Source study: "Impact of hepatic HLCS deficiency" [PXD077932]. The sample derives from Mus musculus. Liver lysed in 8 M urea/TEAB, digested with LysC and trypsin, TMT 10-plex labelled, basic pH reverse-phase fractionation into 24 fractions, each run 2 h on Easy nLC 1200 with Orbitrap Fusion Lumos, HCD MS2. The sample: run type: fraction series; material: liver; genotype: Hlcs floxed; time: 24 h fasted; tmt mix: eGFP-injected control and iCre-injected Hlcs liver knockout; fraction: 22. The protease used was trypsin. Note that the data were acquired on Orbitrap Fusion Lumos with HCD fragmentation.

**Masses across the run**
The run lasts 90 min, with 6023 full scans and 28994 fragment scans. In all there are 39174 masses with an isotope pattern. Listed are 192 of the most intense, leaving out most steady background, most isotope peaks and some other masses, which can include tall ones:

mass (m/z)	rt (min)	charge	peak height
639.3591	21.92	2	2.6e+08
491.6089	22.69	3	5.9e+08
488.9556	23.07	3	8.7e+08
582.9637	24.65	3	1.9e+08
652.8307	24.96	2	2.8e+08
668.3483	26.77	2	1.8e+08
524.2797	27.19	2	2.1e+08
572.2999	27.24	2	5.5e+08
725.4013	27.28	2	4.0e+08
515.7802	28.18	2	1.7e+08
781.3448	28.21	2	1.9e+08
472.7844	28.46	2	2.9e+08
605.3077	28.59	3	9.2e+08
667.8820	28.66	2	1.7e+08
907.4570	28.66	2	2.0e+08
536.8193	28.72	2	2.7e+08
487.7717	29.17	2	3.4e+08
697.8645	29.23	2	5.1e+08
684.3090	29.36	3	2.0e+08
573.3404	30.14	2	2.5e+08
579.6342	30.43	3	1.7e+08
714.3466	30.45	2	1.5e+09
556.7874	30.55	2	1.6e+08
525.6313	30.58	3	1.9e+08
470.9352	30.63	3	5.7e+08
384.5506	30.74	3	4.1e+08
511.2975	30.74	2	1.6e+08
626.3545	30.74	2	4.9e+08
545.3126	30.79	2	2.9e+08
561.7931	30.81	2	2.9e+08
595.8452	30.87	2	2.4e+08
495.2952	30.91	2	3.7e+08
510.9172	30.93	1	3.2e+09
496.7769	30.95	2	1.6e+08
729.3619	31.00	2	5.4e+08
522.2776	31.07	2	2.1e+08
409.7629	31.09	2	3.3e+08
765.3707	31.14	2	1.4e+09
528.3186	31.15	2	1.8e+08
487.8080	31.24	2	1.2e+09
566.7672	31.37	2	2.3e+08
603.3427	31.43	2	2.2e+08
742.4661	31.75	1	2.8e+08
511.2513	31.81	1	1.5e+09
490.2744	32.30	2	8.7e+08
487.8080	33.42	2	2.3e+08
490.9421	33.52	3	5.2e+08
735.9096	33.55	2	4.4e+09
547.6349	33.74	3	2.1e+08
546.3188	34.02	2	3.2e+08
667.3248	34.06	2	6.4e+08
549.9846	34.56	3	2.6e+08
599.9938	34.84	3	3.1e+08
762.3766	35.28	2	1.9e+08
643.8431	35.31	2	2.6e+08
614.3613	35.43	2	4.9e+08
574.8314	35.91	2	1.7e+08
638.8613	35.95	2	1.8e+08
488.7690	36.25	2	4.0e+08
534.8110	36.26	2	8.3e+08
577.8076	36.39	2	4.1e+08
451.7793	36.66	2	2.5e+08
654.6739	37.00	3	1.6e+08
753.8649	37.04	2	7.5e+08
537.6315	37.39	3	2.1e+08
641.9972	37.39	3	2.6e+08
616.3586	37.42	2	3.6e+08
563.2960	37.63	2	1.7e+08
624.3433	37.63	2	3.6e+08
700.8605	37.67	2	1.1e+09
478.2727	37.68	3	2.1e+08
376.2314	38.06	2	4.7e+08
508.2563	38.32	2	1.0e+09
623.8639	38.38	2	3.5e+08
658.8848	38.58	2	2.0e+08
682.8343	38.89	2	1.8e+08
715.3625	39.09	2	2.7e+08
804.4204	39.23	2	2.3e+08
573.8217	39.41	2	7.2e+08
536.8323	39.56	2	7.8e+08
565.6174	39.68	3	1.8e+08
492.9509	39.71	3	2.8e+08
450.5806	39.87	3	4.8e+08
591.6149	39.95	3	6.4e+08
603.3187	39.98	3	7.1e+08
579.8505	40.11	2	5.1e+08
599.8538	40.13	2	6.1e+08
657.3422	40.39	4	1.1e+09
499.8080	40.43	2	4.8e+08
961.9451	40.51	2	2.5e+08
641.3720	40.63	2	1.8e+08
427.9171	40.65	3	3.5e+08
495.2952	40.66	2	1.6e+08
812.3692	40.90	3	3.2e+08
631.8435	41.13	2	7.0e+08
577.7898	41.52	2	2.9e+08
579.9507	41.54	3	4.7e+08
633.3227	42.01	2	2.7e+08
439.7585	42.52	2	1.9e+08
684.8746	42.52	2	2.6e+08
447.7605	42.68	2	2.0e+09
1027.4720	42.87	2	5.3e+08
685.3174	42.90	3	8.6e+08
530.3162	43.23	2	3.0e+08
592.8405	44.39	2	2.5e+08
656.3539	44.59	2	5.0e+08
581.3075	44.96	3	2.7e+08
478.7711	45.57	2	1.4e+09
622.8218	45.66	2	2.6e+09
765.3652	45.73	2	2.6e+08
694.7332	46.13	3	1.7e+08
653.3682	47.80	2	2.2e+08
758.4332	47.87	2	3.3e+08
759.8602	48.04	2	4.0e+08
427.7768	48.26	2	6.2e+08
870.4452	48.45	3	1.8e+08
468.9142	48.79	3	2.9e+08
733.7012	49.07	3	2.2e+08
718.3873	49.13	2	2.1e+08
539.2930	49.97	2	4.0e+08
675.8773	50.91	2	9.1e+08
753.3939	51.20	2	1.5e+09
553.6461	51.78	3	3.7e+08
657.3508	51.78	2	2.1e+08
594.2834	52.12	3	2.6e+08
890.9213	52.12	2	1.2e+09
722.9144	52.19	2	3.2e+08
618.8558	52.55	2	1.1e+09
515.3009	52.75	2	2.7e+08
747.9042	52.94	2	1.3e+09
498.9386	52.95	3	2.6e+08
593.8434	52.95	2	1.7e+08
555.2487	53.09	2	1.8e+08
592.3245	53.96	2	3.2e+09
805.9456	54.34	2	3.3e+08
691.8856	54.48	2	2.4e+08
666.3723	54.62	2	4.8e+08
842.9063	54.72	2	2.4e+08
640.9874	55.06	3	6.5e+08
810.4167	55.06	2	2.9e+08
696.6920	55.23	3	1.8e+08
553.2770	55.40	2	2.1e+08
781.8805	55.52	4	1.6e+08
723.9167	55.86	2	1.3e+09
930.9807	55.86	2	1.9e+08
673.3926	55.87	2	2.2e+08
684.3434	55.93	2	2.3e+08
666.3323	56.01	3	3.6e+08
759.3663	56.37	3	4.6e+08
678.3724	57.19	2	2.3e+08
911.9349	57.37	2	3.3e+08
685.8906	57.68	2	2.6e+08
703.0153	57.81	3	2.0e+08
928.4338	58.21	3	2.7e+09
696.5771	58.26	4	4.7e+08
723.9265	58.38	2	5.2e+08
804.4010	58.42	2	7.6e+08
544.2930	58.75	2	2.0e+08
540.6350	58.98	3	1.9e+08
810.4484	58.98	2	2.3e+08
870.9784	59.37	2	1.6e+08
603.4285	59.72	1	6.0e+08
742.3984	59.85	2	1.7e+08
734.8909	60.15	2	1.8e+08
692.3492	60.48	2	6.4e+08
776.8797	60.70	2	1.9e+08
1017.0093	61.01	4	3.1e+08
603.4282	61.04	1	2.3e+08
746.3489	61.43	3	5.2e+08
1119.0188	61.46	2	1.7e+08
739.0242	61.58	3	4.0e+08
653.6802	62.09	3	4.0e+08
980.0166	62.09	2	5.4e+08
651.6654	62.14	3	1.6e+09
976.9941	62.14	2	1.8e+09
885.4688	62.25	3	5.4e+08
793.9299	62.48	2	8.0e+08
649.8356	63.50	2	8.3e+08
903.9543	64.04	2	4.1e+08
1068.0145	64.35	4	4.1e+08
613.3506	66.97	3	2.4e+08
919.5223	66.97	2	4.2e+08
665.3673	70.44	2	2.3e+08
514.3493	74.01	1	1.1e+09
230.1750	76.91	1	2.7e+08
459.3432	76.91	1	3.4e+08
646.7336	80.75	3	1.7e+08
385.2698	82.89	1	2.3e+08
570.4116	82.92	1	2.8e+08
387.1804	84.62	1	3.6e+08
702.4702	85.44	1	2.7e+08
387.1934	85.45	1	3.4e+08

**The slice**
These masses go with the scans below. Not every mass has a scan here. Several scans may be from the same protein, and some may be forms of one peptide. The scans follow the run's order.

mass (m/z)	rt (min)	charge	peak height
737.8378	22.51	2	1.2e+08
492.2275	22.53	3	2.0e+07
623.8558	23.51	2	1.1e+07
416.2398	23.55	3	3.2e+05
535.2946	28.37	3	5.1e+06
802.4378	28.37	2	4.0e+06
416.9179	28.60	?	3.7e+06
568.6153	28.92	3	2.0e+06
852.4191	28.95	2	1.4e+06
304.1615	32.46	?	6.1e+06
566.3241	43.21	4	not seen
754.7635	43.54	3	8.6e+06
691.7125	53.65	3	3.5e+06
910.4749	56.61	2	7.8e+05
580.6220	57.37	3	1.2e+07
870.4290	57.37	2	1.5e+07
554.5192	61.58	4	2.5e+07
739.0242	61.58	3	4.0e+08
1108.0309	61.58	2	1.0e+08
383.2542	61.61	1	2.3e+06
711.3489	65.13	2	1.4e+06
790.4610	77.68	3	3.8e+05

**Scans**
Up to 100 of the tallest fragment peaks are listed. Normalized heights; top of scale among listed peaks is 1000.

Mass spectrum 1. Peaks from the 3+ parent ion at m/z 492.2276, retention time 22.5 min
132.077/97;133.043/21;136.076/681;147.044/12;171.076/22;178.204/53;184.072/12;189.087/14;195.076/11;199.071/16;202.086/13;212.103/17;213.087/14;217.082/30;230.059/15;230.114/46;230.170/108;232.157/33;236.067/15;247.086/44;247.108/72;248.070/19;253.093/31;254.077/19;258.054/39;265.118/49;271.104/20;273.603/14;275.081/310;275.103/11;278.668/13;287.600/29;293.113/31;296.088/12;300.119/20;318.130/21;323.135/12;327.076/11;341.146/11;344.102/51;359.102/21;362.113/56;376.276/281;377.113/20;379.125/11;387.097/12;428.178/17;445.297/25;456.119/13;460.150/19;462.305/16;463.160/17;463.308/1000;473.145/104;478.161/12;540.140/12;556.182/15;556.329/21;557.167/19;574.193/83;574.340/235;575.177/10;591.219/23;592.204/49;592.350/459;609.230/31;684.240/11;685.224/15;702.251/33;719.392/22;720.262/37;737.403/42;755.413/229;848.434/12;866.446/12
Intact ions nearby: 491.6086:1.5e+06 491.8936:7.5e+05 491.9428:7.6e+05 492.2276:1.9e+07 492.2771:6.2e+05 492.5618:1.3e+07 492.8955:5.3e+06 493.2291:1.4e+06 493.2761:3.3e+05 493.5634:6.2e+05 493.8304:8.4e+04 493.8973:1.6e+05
Matches:
#1 NC[Carbamidomethyl]SETQYESK[TMT6plex]: very high, 99%
Peaks accounted for:
  376.276 y1
  463.308 y2
  232.157 y2++
  592.350 y3
  755.413 y4
  275.081 b2
  362.113 b3
  592.204 b5
  720.262 b6
  445.297 y2-H2O
  574.340 y3-H2O
  737.403 y4-H2O
  866.446 y5-NH3
  258.054 b2-NH3
  344.102 b3-H2O
  473.145 b4-H2O
  574.193 b5-H2O
  575.177 b5-NH3
  702.251 b6-H2O
  247.086 a2
  189.087 int. SE-CO
  199.071 int. SE-H2O
  212.103 int. TQ-H2O
  217.082 int. SE
  230.059 int. C[Carbamidomethyl]S-H2O
  230.114 int. TQ
  248.070 int. C[Carbamidomethyl]S
  265.118 int. YE-CO
  275.103 int. YE-H2O
  293.113 int. YE
  300.119 int. SET-H2O
  318.130 int. SET
  359.102 int. C[Carbamidomethyl]SE-H2O
  377.113 int. C[Carbamidomethyl]SE
  478.161 int. C[Carbamidomethyl]SET
  133.043 immonium C(cam)
  136.076 immonium Y
  230.170 whole tag

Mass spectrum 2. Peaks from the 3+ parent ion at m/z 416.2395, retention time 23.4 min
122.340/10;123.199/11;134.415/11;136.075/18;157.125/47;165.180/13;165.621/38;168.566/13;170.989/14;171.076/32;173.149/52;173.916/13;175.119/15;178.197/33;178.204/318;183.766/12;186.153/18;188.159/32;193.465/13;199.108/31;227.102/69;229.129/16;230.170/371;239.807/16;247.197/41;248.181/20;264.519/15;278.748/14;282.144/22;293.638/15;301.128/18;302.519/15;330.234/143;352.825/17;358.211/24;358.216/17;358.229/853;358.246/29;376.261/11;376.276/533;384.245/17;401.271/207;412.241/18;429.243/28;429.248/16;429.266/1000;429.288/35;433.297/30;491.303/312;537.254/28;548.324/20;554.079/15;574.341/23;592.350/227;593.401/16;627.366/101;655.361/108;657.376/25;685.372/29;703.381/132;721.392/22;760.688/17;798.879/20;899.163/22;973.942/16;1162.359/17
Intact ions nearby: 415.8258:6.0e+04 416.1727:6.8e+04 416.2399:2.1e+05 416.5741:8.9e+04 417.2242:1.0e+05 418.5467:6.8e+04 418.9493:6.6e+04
Matches:
#1 [TMT6plex]-QAPETDK[TMT6plex]: very high, 99%
Peaks accounted for:
  376.276 y1
  491.303 y2
  592.350 y3
  721.392 y4
  358.229 b1
  429.266 b2
  655.361 b4
  574.341 y3-H2O
  703.381 y4-H2O
  412.241 b2-NH3
  330.234 a1
  401.271 a2
  627.366 a4
  199.108 int. PE-CO
  227.102 int. PE
  230.170 whole tag

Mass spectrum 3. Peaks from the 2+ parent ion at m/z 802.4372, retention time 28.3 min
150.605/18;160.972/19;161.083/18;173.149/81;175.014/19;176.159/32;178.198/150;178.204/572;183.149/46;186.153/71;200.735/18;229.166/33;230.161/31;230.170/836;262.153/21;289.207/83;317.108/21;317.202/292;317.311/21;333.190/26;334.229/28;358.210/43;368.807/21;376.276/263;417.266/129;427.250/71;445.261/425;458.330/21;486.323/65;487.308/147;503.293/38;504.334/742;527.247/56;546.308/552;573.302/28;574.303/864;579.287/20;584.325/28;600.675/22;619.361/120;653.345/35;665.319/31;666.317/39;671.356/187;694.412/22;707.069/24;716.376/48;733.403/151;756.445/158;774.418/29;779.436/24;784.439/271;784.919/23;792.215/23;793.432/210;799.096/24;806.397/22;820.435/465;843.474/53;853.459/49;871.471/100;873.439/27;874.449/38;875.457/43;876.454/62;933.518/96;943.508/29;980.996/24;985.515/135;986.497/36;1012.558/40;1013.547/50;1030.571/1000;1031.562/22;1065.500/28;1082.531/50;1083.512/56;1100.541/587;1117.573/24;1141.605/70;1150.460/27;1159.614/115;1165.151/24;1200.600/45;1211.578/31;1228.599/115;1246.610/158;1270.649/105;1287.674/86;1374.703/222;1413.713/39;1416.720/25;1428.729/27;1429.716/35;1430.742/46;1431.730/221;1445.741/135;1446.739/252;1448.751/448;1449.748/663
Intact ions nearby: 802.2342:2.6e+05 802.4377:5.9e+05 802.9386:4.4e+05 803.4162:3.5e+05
Matches:
#1 [TMT6plex]-SQEPISNDQK[TMT6plex]: very high, 99%
Peaks accounted for:
  376.276 y1
  504.334 y2
  619.361 y3
  733.403 y4
  820.435 y5
  933.518 y6
  1030.571 y7
  1159.614 y8
  1287.674 y9
  317.202 b1
  445.261 b2
  574.303 b3
  671.356 b4
  784.439 b5
  871.471 b6
  985.515 b7
  1100.541 b8
  1228.599 b9
  486.323 y2-H2O
  487.308 y2-NH3
  716.376 y4-NH3
  1012.558 y7-H2O
  1013.547 y7-NH3
  1141.605 y8-H2O
  1270.649 y9-NH3
  427.250 b2-H2O
  653.345 b4-H2O
  853.459 b6-H2O
  1082.531 b8-H2O
  1083.512 b8-NH3
  1211.578 b9-NH3
  289.207 a1
  417.266 a2
  546.308 a3
  756.445 a5
  843.474 a6
  1200.600 a9
  793.432 precursor-H2O++
  317.108 int. SND
  527.247 int. PISND
  230.170 whole tag

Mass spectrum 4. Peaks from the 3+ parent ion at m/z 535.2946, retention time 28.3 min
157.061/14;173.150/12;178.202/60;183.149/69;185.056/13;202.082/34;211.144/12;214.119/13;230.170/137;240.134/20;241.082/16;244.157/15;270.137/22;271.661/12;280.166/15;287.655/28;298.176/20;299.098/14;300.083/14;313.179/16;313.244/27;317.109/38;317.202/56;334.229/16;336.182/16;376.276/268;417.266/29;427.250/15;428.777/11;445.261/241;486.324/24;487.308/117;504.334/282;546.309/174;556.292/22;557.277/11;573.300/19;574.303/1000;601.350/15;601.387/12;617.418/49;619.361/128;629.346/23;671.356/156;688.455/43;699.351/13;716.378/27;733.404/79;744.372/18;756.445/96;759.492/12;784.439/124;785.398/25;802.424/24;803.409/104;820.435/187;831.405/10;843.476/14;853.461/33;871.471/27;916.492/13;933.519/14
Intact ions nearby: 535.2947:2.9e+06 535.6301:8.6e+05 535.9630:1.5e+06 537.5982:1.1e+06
Same neutral mass as scan 3, in a different charge state and at about the same time. Shared peaks include that scan's b5, b6, y1, y2, y3, y4, y5 and y6.
Matches:
#1 [TMT6plex]-SQEPISNDQK[TMT6plex]: very high, 99%
Peaks accounted for:
  376.276 y1
  504.334 y2
  619.361 y3
  733.404 y4
  820.435 y5
  933.519 y6
  317.202 b1
  445.261 b2
  574.303 b3
  671.356 b4
  784.439 b5
  871.471 b6
  486.324 y2-H2O
  487.308 y2-NH3
  244.157 y2-NH3++
  601.350 y3-H2O
  716.378 y4-NH3
  802.424 y5-H2O
  803.409 y5-NH3
  916.492 y6-NH3
  427.250 b2-H2O
  556.292 b3-H2O
  557.277 b3-NH3
  853.461 b6-H2O
  417.266 a2
  546.309 a3
  756.445 a5
  843.476 a6
  183.149 int. PI-CO
  202.082 int. SN
  211.144 int. PI
  280.166 int. PIS-H2O
  298.176 int. PIS
  299.098 int. SND-H2O
  317.109 int. SND
  230.170 whole tag

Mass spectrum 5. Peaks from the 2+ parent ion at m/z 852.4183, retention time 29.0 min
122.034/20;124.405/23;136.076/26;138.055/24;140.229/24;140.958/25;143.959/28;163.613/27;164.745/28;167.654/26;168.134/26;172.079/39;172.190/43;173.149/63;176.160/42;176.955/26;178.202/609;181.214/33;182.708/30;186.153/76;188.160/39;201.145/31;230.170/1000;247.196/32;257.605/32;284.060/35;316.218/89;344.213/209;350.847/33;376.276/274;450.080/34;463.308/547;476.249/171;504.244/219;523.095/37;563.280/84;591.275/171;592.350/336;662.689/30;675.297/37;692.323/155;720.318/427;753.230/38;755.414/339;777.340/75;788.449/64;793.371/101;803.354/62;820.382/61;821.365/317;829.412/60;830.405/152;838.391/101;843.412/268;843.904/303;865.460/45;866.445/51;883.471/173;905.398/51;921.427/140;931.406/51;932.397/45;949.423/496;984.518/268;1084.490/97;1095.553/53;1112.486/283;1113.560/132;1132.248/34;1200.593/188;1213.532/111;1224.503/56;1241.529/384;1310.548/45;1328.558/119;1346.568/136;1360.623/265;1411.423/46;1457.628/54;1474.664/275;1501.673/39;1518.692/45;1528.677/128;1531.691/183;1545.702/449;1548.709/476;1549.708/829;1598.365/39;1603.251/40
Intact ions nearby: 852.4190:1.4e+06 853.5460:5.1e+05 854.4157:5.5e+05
Compared with scan 1, the neutral mass is about 229.16 Da heavier. Recurring here: that scan's y1, y2, y3 and y4. Shifted by that mass: that scan's b2 to 504.244, b3 to 591.275, b5 to 821.365, b6 to 949.423.
Matches:
#1 [TMT6plex]-NC[Carbamidomethyl]SETQYESK[TMT6plex]: very high, 99%
Peaks accounted for:
  376.276 y1
  463.308 y2
  592.350 y3
  755.414 y4
  883.471 y5
  984.518 y6
  1113.560 y7
  1200.593 y8
  1360.623 y9
  344.213 b1
  504.244 b2
  591.275 b3
  720.318 b4
  821.365 b5
  949.423 b6
  1112.486 b7
  1241.529 b8
  1328.558 b9
  865.460 y5-H2O
  866.445 y5-NH3
  1095.553 y7-H2O
  803.354 b5-H2O
  931.406 b6-H2O
  932.397 b6-NH3
  1224.503 b8-NH3
  1310.548 b9-H2O
  316.218 a1
  476.249 a2
  563.280 a3
  692.323 a4
  793.371 a5
  921.427 a6
  1084.490 a7
  1213.532 a8
  843.412 precursor-H2O++
  843.904 precursor-NH3++
  136.076 immonium Y
  230.170 whole tag

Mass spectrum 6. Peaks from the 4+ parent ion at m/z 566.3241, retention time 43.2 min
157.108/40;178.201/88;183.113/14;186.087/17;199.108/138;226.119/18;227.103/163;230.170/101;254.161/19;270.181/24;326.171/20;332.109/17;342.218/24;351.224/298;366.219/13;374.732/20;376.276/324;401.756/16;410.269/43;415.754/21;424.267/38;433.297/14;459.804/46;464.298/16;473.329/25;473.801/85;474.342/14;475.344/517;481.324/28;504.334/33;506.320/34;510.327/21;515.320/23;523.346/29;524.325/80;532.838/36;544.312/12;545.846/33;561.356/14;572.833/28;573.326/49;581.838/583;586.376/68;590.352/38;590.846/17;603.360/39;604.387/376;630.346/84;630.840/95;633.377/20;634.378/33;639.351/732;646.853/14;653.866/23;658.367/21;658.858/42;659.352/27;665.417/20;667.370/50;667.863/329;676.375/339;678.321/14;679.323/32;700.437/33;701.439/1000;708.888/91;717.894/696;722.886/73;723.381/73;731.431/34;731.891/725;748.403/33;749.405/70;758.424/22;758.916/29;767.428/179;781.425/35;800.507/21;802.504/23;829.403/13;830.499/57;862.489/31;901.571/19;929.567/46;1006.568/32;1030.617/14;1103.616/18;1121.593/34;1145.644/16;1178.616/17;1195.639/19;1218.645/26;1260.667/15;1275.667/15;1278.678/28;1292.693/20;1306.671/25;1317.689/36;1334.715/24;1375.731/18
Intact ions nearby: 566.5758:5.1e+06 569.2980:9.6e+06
Matches:
#1 RPLRPQVVTDDGQVPEVK[TMT6plex]: very high, 99%
Peaks accounted for:
  376.276 y1
  475.344 y2
  604.387 y3
  701.439 y4
  351.224 y4++
  800.507 y5
  254.161 b2
  523.346 b4
  374.732 b6++
  424.267 b7++
  473.801 b8++
  524.325 b9++
  581.838 b10++
  639.351 b11++
  1334.715 b12
  667.863 b12++
  731.891 b13++
  781.425 b14++
  586.376 y3-H2O
  342.218 y4-H2O++
  749.405 y12-NH3++
  506.320 b4-NH3
  731.431 b6-NH3
  366.219 b6-NH3++
  830.499 b7-NH3
  415.754 b7-NH3++
  929.567 b8-NH3
  1030.617 b9-NH3
  515.320 b9-H2O++
  1145.644 b10-NH3
  572.833 b10-H2O++
  573.326 b10-NH3++
  1260.667 b11-NH3
  630.346 b11-H2O++
  630.840 b11-NH3++
  1317.689 b12-NH3
  659.352 b12-NH3++
  722.886 b13-H2O++
  723.381 b13-NH3++
  186.087 int. GQ
  199.108 int. PE-CO
  226.119 int. PQ
  227.103 int. PE
  326.171 int. VPE
  332.109 int. TDD
  464.298 int. PLRP
  230.170 whole tag

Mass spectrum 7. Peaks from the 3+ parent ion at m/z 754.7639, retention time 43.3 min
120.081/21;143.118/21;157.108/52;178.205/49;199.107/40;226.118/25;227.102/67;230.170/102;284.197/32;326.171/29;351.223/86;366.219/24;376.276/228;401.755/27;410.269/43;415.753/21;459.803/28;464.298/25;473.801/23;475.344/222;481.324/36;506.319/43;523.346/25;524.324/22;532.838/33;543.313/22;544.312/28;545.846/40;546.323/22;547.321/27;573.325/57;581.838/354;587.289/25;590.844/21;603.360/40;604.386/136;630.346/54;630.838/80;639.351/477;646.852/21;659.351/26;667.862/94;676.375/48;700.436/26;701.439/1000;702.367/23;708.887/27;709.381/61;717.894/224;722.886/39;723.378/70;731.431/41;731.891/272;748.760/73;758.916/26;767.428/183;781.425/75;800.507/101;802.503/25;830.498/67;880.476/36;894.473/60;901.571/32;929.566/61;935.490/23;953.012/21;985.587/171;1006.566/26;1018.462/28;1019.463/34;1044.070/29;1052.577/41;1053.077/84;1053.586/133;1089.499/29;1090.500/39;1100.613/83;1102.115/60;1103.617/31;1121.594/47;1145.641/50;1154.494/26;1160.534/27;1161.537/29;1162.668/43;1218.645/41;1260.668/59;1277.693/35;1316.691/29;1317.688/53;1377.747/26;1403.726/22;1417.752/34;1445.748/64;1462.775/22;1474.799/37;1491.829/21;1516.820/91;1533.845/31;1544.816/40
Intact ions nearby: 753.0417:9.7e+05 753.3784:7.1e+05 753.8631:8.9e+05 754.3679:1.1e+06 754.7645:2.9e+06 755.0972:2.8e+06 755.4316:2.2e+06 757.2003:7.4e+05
Same neutral mass as scan 6, in a different charge state and at about the same time. Shared peaks include scan 6's b13++, b14++, y1, y2, y3, y4, y4++ and y5.
Matches:
#1 RPLRPQVVTDDGQVPEVK[TMT6plex]: very high, 99%
Peaks accounted for:
  376.276 y1
  475.344 y2
  604.386 y3
  701.439 y4
  351.223 y4++
  800.507 y5
  985.587 y7
  1100.613 y8
  1316.691 y10
  1053.586 y17++
  523.346 b4
  473.801 b8++
  524.324 b9++
  1162.668 b10
  581.838 b10++
  1277.693 b11
  639.351 b11++
  667.862 b12++
  1462.775 b13
  731.891 b13++
  781.425 b14++
  894.473 b16++
  506.319 b4-NH3
  731.431 b6-NH3
  366.219 b6-NH3++
  830.498 b7-NH3
  415.753 b7-NH3++
  929.566 b8-NH3
  1145.641 b10-NH3
  573.325 b10-NH3++
  1260.668 b11-NH3
  630.346 b11-H2O++
  630.838 b11-NH3++
  1317.688 b12-NH3
  659.351 b12-NH3++
  1445.748 b13-NH3
  722.886 b13-H2O++
  723.378 b13-NH3++
  1544.816 b14-NH3
  935.490 b17-NH3++
  748.760 precursor-H2O+++
  199.107 int. PE-CO
  226.118 int. PQ
  227.102 int. PE
  326.171 int. VPE
  464.298 int. PLRP
  230.170 whole tag

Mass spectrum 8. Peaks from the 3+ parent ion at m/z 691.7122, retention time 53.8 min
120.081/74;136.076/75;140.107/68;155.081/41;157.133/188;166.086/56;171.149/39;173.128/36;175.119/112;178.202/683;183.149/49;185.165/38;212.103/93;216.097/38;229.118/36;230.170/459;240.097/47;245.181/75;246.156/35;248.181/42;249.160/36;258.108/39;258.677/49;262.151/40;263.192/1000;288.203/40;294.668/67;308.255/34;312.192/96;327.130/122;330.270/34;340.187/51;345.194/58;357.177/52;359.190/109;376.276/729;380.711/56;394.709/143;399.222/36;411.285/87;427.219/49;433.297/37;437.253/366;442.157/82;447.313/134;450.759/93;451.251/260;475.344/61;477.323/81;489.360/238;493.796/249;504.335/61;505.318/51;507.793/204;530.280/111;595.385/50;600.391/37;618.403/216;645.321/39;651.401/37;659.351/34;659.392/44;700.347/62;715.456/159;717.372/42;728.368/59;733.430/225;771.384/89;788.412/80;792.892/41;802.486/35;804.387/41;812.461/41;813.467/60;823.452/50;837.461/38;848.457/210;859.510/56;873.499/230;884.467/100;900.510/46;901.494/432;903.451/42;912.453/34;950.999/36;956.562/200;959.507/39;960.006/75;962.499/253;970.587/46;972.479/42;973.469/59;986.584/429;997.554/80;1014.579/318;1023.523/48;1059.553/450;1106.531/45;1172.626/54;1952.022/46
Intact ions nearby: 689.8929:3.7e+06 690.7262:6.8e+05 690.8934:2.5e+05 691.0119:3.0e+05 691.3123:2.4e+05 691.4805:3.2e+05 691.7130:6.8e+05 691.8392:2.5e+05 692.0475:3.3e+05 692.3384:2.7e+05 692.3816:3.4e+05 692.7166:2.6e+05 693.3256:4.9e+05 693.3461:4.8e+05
Matches:
#1 [TMT6plex]-SRDEALLPNDDELK[TMT6plex]: very high, 99%
Peaks accounted for:
  376.276 y1
  489.360 y2
  245.181 y2++
  618.403 y3
  733.430 y4
  848.457 y5
  962.499 y6
  1059.553 y7
  530.280 y7++
  1172.626 y8
  294.668 b3++
  717.372 b4
  359.190 b4++
  788.412 b5
  394.709 b5++
  901.494 b6
  451.251 b6++
  1014.579 b7
  507.793 b7++
  728.368 b11++
  792.892 b12++
  600.391 y3-H2O
  700.347 b4-NH3
  771.384 b5-NH3
  884.467 b6-NH3
  997.554 b7-NH3
  873.499 a6
  986.584 a7
  327.130 int. PND
  442.157 int. PNDD
  230.170 whole tag

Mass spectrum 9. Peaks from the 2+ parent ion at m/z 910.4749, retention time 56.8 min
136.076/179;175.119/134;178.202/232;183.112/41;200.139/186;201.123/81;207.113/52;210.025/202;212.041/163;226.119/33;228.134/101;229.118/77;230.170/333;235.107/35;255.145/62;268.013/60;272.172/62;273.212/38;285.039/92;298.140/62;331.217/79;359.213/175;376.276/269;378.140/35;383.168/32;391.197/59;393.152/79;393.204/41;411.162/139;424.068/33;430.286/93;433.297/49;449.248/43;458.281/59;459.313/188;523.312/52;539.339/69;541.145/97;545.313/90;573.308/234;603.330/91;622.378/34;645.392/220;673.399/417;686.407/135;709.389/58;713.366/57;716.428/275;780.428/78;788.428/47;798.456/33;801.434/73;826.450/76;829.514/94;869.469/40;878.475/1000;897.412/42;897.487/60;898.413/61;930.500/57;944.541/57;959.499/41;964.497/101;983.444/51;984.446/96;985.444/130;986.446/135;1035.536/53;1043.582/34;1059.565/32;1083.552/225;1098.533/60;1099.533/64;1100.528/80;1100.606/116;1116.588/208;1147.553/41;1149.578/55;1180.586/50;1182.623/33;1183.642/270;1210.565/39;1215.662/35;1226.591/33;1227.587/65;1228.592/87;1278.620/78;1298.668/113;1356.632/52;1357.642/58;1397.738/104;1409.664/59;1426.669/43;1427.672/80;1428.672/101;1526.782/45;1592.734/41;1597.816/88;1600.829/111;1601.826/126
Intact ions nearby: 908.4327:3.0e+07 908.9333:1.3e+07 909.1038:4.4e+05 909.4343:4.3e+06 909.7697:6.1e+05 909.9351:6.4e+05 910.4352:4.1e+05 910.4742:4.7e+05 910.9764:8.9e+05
Matches:
#1 [TMT6plex]-EVDM[Oxidation]GLAADVGTLQR: very high, 99%
Peaks accounted for:
  175.119 y1
  673.399 y6
  788.428 y7
  930.500 y9
  1043.582 y10
  1100.606 y11
  359.213 b1
  458.281 b2
  573.308 b3
  1147.553 b9
  1183.642 y12-CH4SO
  1298.668 y13-CH4SO
  1397.738 y14-CH4SO
  713.366 b5-CH4SO
  826.450 b6-CH4SO
  897.487 b7-CH4SO
  1083.552 b9-CH4SO
  1182.623 b10-CH4SO
  331.217 a1
  430.286 a2
  545.313 a3
  878.475 precursor-CH4SO++
  230.170 whole tag

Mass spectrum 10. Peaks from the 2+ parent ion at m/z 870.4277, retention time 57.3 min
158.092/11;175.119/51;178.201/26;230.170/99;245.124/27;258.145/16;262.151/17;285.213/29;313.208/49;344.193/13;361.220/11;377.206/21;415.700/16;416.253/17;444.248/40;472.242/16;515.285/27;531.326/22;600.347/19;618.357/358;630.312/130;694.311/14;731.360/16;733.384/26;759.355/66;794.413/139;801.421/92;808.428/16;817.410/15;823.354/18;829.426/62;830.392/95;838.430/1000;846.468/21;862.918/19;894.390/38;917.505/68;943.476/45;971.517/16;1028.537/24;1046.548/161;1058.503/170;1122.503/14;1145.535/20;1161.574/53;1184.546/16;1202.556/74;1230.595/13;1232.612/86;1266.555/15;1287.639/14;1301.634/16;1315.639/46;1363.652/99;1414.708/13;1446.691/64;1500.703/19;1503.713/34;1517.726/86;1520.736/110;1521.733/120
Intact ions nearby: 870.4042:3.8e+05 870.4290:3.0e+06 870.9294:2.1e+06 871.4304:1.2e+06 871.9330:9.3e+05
Matches:
#1 [TMT6plex]-M[Oxidation]MADEALDSGLVSR: very high, 99%
Peaks accounted for:
  175.119 y1
  262.151 y2
  361.220 y3
  531.326 y5
  618.357 y6
  733.384 y7
  846.468 y8
  917.505 y9
  1046.548 y10
  1161.574 y11
  1232.612 y12
  1363.652 y13
  377.206 b1
  694.311 b4
  823.354 b5
  894.390 b6
  1122.503 b8
  1266.555 b10
  158.092 y1-NH3
  245.124 y2-NH3
  344.193 y3-NH3
  600.347 y6-H2O
  1028.537 y10-H2O
  444.248 b2-CH4SO
  515.285 b3-CH4SO
  630.312 b4-CH4SO
  759.355 b5-CH4SO
  830.392 b6-CH4SO
  943.476 b7-CH4SO
  1058.503 b8-CH4SO
  1145.535 b9-CH4SO
  1202.556 b10-CH4SO
  1315.639 b11-CH4SO
  1414.708 b12-CH4SO
  838.430 precursor-CH4SO++
  258.145 int. SGL
  230.170 whole tag

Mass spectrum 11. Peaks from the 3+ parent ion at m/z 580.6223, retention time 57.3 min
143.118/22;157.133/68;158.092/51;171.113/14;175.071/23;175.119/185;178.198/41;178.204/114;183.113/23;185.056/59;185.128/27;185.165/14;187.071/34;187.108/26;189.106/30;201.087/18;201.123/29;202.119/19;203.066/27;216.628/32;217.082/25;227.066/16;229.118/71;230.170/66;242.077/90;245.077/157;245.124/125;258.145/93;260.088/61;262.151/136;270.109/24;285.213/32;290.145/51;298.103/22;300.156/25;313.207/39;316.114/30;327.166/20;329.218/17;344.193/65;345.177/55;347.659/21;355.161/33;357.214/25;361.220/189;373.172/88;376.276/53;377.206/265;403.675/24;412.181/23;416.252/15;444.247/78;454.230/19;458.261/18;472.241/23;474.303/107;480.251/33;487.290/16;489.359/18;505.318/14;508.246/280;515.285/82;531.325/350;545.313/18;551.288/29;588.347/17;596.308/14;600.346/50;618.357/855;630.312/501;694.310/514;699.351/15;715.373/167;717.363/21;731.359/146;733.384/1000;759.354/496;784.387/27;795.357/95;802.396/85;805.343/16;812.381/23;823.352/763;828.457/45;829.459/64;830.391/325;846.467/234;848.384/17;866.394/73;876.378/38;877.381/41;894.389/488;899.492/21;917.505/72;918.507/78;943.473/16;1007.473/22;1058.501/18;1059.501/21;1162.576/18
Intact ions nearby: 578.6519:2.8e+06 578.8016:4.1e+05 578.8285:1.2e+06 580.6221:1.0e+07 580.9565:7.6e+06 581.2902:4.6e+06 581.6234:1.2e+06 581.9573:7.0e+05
The same neutral mass as scan 10, at another charge and at about the same time. The peaks in common include that scan's y1, y2, y3, y5, y6, y7, y8 and y9.
Matches:
#1 [TMT6plex]-M[Oxidation]MADEALDSGLVSR: high, 95%
Peaks accounted for:
  175.119 y1
  262.151 y2
  361.220 y3
  474.303 y4
  531.325 y5
  618.357 y6
  733.384 y7
  846.467 y8
  917.505 y9
  377.206 b1
  508.246 b2
  694.310 b4
  823.352 b5
  894.389 b6
  1007.473 b7
  158.092 y1-NH3
  245.124 y2-NH3
  344.193 y3-NH3
  600.346 y6-H2O
  715.373 y7-H2O
  828.457 y8-H2O
  899.492 y9-H2O
  444.247 b2-CH4SO
  515.285 b3-CH4SO
  630.312 b4-CH4SO
  759.354 b5-CH4SO
  805.343 b5-H2O
  830.391 b6-CH4SO
  876.378 b6-H2O
  943.473 b7-CH4SO
  1058.501 b8-CH4SO
  480.251 a2
  551.288 a3
  795.357 a5
  866.394 a6
  143.118 int. GL-CO
  157.133 int. AL-CO
  171.113 int. GL
  175.071 int. DS-CO
  185.056 int. DS-H2O
  185.128 int. AL
  187.071 int. AD
  187.108 int. VS
  201.087 int. EA
  201.123 int. LD-CO
  203.066 int. DS
  217.082 int. DE-CO
  227.066 int. DE-H2O
  229.118 int. LD
  242.077 int. DSG-H2O
  245.077 int. DE
  258.145 int. SGL
  260.088 int. DSG
  298.103 int. ADE-H2O
  300.156 int. ALD
  316.114 int. ADE
  357.214 int. SGLV
  373.172 int. LDSG
  230.170 whole tag
  877.381 b6-H2O 13C
  918.507 y9 13C
  1059.501 b8-CH4SO 13C

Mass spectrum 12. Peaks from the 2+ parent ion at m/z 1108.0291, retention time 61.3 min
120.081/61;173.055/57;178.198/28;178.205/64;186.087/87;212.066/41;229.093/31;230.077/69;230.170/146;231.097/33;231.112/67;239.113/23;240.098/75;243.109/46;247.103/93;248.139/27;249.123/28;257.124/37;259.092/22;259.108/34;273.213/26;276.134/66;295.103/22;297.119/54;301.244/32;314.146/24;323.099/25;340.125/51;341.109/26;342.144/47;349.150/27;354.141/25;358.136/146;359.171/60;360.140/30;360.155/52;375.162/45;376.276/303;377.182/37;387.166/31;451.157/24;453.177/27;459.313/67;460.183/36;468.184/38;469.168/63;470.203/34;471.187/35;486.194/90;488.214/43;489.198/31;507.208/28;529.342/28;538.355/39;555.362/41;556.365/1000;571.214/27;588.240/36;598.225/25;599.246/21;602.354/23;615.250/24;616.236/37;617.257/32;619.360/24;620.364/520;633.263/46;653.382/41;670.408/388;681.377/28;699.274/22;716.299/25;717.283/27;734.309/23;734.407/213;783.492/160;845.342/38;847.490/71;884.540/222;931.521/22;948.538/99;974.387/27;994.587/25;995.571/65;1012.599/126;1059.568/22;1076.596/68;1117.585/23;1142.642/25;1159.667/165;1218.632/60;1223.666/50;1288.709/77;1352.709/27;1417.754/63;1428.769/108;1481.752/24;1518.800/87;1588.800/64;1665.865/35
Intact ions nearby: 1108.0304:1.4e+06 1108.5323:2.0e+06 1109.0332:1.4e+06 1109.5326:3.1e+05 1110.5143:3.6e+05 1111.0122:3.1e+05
Matches:
#1 DGGQQFTEEFQTLNPM[Oxidation]K[TMT6plex]: high, 95%
Peaks accounted for:
  376.276 y1
  620.364 y3
  734.407 y4
  847.490 y5
  948.538 y6
  1076.596 y7
  1223.666 y8
  1352.709 y9
  1481.752 y10
  173.055 b2
  230.077 b3
  358.136 b4
  486.194 b5
  633.263 b6
  734.309 b7
  459.313 y2-CH4SO
  556.365 y3-CH4SO
  602.354 y3-H2O
  670.408 y4-CH4SO
  783.492 y5-CH4SO
  884.540 y6-CH4SO
  931.521 y6-NH3
  1012.599 y7-CH4SO
  1059.568 y7-NH3
  1159.667 y8-CH4SO
  1288.709 y9-CH4SO
  1417.754 y10-CH4SO
  1518.800 y11-CH4SO
  1665.865 y12-CH4SO
  212.066 b3-H2O
  340.125 b4-H2O
  341.109 b4-NH3
  468.184 b5-H2O
  469.168 b5-NH3
  615.250 b6-H2O
  616.236 b6-NH3
  716.299 b7-H2O
  717.283 b7-NH3
  845.342 b8-H2O
  974.387 b9-H2O
  243.109 int. GGQ
  314.146 int. GQQ
  359.171 int. QFT-H2O
  360.140 int. TEE
  377.182 int. QFT
  507.208 int. FTEE
  120.081 immonium F
  230.170 whole tag

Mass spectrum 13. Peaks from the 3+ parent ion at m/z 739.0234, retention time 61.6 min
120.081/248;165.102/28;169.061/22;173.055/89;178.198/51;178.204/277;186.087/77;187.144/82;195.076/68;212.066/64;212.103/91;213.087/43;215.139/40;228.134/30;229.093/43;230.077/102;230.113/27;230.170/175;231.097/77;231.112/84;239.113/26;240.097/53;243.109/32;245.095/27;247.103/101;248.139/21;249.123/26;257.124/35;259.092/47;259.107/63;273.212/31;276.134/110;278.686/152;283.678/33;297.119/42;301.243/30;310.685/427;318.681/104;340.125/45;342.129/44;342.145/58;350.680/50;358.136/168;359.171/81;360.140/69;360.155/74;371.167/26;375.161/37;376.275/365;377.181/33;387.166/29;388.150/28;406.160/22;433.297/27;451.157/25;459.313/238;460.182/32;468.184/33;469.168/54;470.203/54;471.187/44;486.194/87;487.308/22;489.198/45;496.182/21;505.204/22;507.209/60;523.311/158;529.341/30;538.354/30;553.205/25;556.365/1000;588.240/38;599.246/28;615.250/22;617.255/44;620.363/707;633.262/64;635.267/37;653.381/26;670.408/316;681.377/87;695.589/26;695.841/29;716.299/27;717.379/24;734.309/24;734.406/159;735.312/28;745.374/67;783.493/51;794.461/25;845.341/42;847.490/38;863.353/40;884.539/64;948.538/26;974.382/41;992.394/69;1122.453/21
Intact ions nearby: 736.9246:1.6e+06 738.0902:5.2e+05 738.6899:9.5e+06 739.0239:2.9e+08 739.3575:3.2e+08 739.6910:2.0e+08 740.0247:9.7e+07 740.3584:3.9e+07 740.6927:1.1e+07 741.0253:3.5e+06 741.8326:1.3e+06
Same neutral mass as scan 12, in a different charge state and at about the same time. Shared peaks include scan 12's b5, b6, b7, y1, y3, y4, y5 and y6.
Matches:
#1 DGGQQFTEEFQTLNPM[Oxidation]K[TMT6plex]: very high, 99%
Peaks accounted for:
  376.275 y1
  523.311 y2
  620.363 y3
  310.685 y3++
  734.406 y4
  847.490 y5
  948.538 y6
  173.055 b2
  230.077 b3
  358.136 b4
  486.194 b5
  633.262 b6
  734.309 b7
  863.353 b8
  992.394 b9
  459.313 y2-CH4SO
  556.365 y3-CH4SO
  278.686 y3-CH4SO++
  670.408 y4-CH4SO
  717.379 y4-NH3
  783.493 y5-CH4SO
  884.539 y6-CH4SO
  212.066 b3-H2O
  340.125 b4-H2O
  468.184 b5-H2O
  469.168 b5-NH3
  615.250 b6-H2O
  716.299 b7-H2O
  845.341 b8-H2O
  974.382 b9-H2O
  243.109 int. GGQ
  342.129 int. TEE-H2O
  359.171 int. QFT-H2O
  360.140 int. TEE
  371.167 int. GGQQ
  377.181 int. QFT
  388.150 int. EEF-H2O
  406.160 int. EEF
  507.209 int. FTEE
  120.081 immonium F
  230.170 whole tag

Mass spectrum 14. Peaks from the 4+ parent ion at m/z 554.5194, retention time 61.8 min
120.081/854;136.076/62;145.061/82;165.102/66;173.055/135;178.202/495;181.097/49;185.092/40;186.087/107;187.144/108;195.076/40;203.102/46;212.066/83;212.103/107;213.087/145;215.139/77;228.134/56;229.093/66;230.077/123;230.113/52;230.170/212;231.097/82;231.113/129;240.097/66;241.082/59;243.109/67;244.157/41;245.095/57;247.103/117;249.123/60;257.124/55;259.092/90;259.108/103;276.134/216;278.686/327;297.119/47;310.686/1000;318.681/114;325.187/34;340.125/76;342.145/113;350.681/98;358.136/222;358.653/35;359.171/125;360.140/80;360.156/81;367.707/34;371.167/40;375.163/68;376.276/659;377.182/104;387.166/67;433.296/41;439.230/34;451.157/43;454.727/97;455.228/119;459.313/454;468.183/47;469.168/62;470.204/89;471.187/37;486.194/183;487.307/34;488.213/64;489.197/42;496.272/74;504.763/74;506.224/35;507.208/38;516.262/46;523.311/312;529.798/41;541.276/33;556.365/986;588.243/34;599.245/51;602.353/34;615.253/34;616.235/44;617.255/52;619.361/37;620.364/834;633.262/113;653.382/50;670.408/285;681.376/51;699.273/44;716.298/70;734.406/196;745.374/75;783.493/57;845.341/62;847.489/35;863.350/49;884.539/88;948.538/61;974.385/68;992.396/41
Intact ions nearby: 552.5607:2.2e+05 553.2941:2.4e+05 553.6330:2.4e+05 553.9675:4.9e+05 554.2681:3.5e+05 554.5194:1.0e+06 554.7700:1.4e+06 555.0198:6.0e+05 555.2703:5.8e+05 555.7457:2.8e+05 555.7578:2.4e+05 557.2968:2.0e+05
Same neutral mass as scan 13, in a different charge state and at about the same time. Shared peaks include scan 13's b9, y1, y2, y3, y3++, y4, y5 and y6.
Matches:
#1 DGGQQFTEEFQTLNPM[Oxidation]K[TMT6plex]: very high, 99%
Peaks accounted for:
  376.276 y1
  523.311 y2
  620.364 y3
  310.686 y3++
  734.406 y4
  367.707 y4++
  847.489 y5
  948.538 y6
  173.055 b2
  230.077 b3
  358.136 b4
  486.194 b5
  633.262 b6
  863.350 b8
  992.396 b9
  459.313 y2-CH4SO
  556.365 y3-CH4SO
  602.353 y3-H2O
  278.686 y3-CH4SO++
  670.408 y4-CH4SO
  783.493 y5-CH4SO
  884.539 y6-CH4SO
  529.798 y7-H2O++
  212.066 b3-H2O
  340.125 b4-H2O
  468.183 b5-H2O
  469.168 b5-NH3
  615.253 b6-H2O
  616.235 b6-NH3
  716.298 b7-H2O
  845.341 b8-H2O
  974.385 b9-H2O
  145.061 a2
  186.087 int. GQ
  187.144 int. TL-CO
  203.102 int. TE-CO
  212.103 int. NP
  213.087 int. TE-H2O
  215.139 int. TL
  228.134 int. LN
  230.113 int. QT
  231.097 int. TE
  231.113 int. FT-H2O
  241.082 int. EE-H2O
  243.109 int. GGQ
  245.095 int. PM[Oxidation]
  249.123 int. FT
  257.124 int. QQ
  259.092 int. EE
  276.134 int. QF
  325.187 int. LNP
  359.171 int. QFT-H2O
  360.140 int. TEE
  371.167 int. GGQQ
  377.182 int. QFT
  506.224 int. QFTE
  507.208 int. FTEE
  120.081 immonium F
  230.170 whole tag

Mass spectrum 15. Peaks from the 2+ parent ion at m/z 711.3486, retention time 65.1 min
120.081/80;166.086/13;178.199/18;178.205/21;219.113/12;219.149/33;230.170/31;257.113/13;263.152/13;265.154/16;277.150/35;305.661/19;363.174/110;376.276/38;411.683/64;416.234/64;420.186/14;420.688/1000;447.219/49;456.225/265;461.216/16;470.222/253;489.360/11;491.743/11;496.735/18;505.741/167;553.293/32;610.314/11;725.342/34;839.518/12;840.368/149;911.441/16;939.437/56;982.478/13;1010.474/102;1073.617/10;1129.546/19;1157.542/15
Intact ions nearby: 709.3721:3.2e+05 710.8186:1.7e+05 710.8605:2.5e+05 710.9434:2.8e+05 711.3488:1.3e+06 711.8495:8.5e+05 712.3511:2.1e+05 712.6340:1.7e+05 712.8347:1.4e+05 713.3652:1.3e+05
Matches:
#1 [TMT6plex]-ADHGDDVAFVF: very high, 99%
Peaks accounted for:
  166.086 y1
  265.154 y2
  416.234 b2
  553.293 b3
  610.314 b4
  725.342 b5
  363.174 b5++
  840.368 b6
  420.688 b6++
  939.437 b7
  470.222 b7++
  1010.474 b8
  505.741 b8++
  1157.542 b9
  411.683 b6-H2O++
  461.216 b7-H2O++
  496.735 b8-H2O++
  911.441 a7
  982.478 a8
  1129.546 a9
  219.113 int. AF
  120.081 immonium F
  230.170 whole tag

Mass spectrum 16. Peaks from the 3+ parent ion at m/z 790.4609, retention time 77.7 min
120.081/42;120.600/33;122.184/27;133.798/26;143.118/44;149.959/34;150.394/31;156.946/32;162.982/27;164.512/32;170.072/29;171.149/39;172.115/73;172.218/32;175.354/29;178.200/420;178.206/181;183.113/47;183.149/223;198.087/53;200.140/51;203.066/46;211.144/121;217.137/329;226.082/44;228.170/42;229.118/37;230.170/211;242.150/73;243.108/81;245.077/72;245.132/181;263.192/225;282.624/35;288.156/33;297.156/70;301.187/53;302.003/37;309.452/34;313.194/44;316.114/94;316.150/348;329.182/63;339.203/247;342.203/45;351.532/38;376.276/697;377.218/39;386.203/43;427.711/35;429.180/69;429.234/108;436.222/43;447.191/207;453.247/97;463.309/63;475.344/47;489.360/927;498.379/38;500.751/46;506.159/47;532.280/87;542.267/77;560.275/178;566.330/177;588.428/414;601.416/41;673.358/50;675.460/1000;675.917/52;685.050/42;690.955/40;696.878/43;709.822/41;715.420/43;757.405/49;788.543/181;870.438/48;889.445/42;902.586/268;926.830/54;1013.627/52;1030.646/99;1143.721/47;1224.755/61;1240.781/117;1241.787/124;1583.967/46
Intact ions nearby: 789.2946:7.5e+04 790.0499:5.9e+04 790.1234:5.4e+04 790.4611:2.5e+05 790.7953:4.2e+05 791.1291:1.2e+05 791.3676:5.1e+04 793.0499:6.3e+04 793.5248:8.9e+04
Matches:
#1 MISDLIASGIQPLQNLSVLK[TMT6plex]: very high, 99%
Peaks accounted for:
  376.276 y1
  489.360 y2
  588.428 y3
  675.460 y4
  788.543 y5
  902.586 y6
  1030.646 y7
  1143.721 y8
  1240.781 y9
  245.132 b2
  447.191 b4
  560.275 b5
  673.358 b6
  1013.627 y7-NH3
  675.917 y10-H2O++
  429.180 b4-H2O
  542.267 b5-H2O
  870.438 b9-H2O
  217.137 a2
  532.280 a5
  183.149 int. PL-CO
  203.066 int. SD
  211.144 int. PL
  229.118 int. DL
  242.150 int. IQ
  243.108 int. QN
  316.150 int. ISD
  329.182 int. IASG
  339.203 int. IQP
  342.203 int. DLI
  386.203 int. SGIQ
  429.234 int. ISDL
  453.247 int. PLQN
  566.330 int. PLQNL
  230.170 whole tag
  1241.787 y9 13C

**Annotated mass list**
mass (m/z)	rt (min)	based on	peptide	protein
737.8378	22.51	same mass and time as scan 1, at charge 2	NC[Carbamidomethyl]SETQYESK[TMT6plex]	Ywhag
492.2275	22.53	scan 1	NC[Carbamidomethyl]SETQYESK[TMT6plex]	Ywhag
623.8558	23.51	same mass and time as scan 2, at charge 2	[TMT6plex]-QAPETDK[TMT6plex]	Mtdh
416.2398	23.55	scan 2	[TMT6plex]-QAPETDK[TMT6plex]	Mtdh
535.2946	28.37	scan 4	[TMT6plex]-SQEPISNDQK[TMT6plex]	Mtdh
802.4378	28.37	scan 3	[TMT6plex]-SQEPISNDQK[TMT6plex]	Mtdh
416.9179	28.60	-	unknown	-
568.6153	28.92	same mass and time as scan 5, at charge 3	[TMT6plex]-NC[Carbamidomethyl]SETQYESK[TMT6plex]	Ywhag
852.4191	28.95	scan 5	[TMT6plex]-NC[Carbamidomethyl]SETQYESK[TMT6plex]	Ywhag
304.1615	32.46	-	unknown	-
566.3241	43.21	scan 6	RPLRPQVVTDDGQVPEVK[TMT6plex]	Apmap
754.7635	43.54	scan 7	RPLRPQVVTDDGQVPEVK[TMT6plex]	Apmap
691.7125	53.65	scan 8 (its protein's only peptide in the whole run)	[TMT6plex]-SRDEALLPNDDELK[TMT6plex]	Ngly1 (rests on one peptide)
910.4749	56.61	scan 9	[TMT6plex]-EVDM[Oxidation]GLAADVGTLQR	Ech1
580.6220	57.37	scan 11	[TMT6plex]-M[Oxidation]MADEALDSGLVSR	Ech1
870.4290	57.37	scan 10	[TMT6plex]-M[Oxidation]MADEALDSGLVSR	Ech1
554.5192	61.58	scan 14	DGGQQFTEEFQTLNPM[Oxidation]K[TMT6plex]	Gstz1
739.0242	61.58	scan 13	DGGQQFTEEFQTLNPM[Oxidation]K[TMT6plex]	Gstz1
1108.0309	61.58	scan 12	DGGQQFTEEFQTLNPM[Oxidation]K[TMT6plex]	Gstz1
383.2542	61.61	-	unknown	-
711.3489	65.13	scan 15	[TMT6plex]-ADHGDDVAFVF	Ces2a
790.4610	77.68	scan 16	MISDLIASGIQPLQNLSVLK[TMT6plex]	Gstz1

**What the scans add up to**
- Scans 2, 3 and 4: 2 peptides of Protein LYRIC (Mtdh, Q80WJ7). These scans cover residues 150-156 and 412-421 of its 579 residues.
- Scans 9, 10 and 11: 2 peptides of Delta(3,5)-Delta(2,4)-dienoyl-CoA isomerase, mitochondrial (Ech1, O35459). These scans cover residues 196-210 and 231-244 of its 327 residues.
- Scans 12, 13, 14 and 16: 2 peptides of Maleylacetoacetate isomerase (Gstz1, Q9WVL0). These scans cover residues 41-57 and 101-120 of its 216 residues.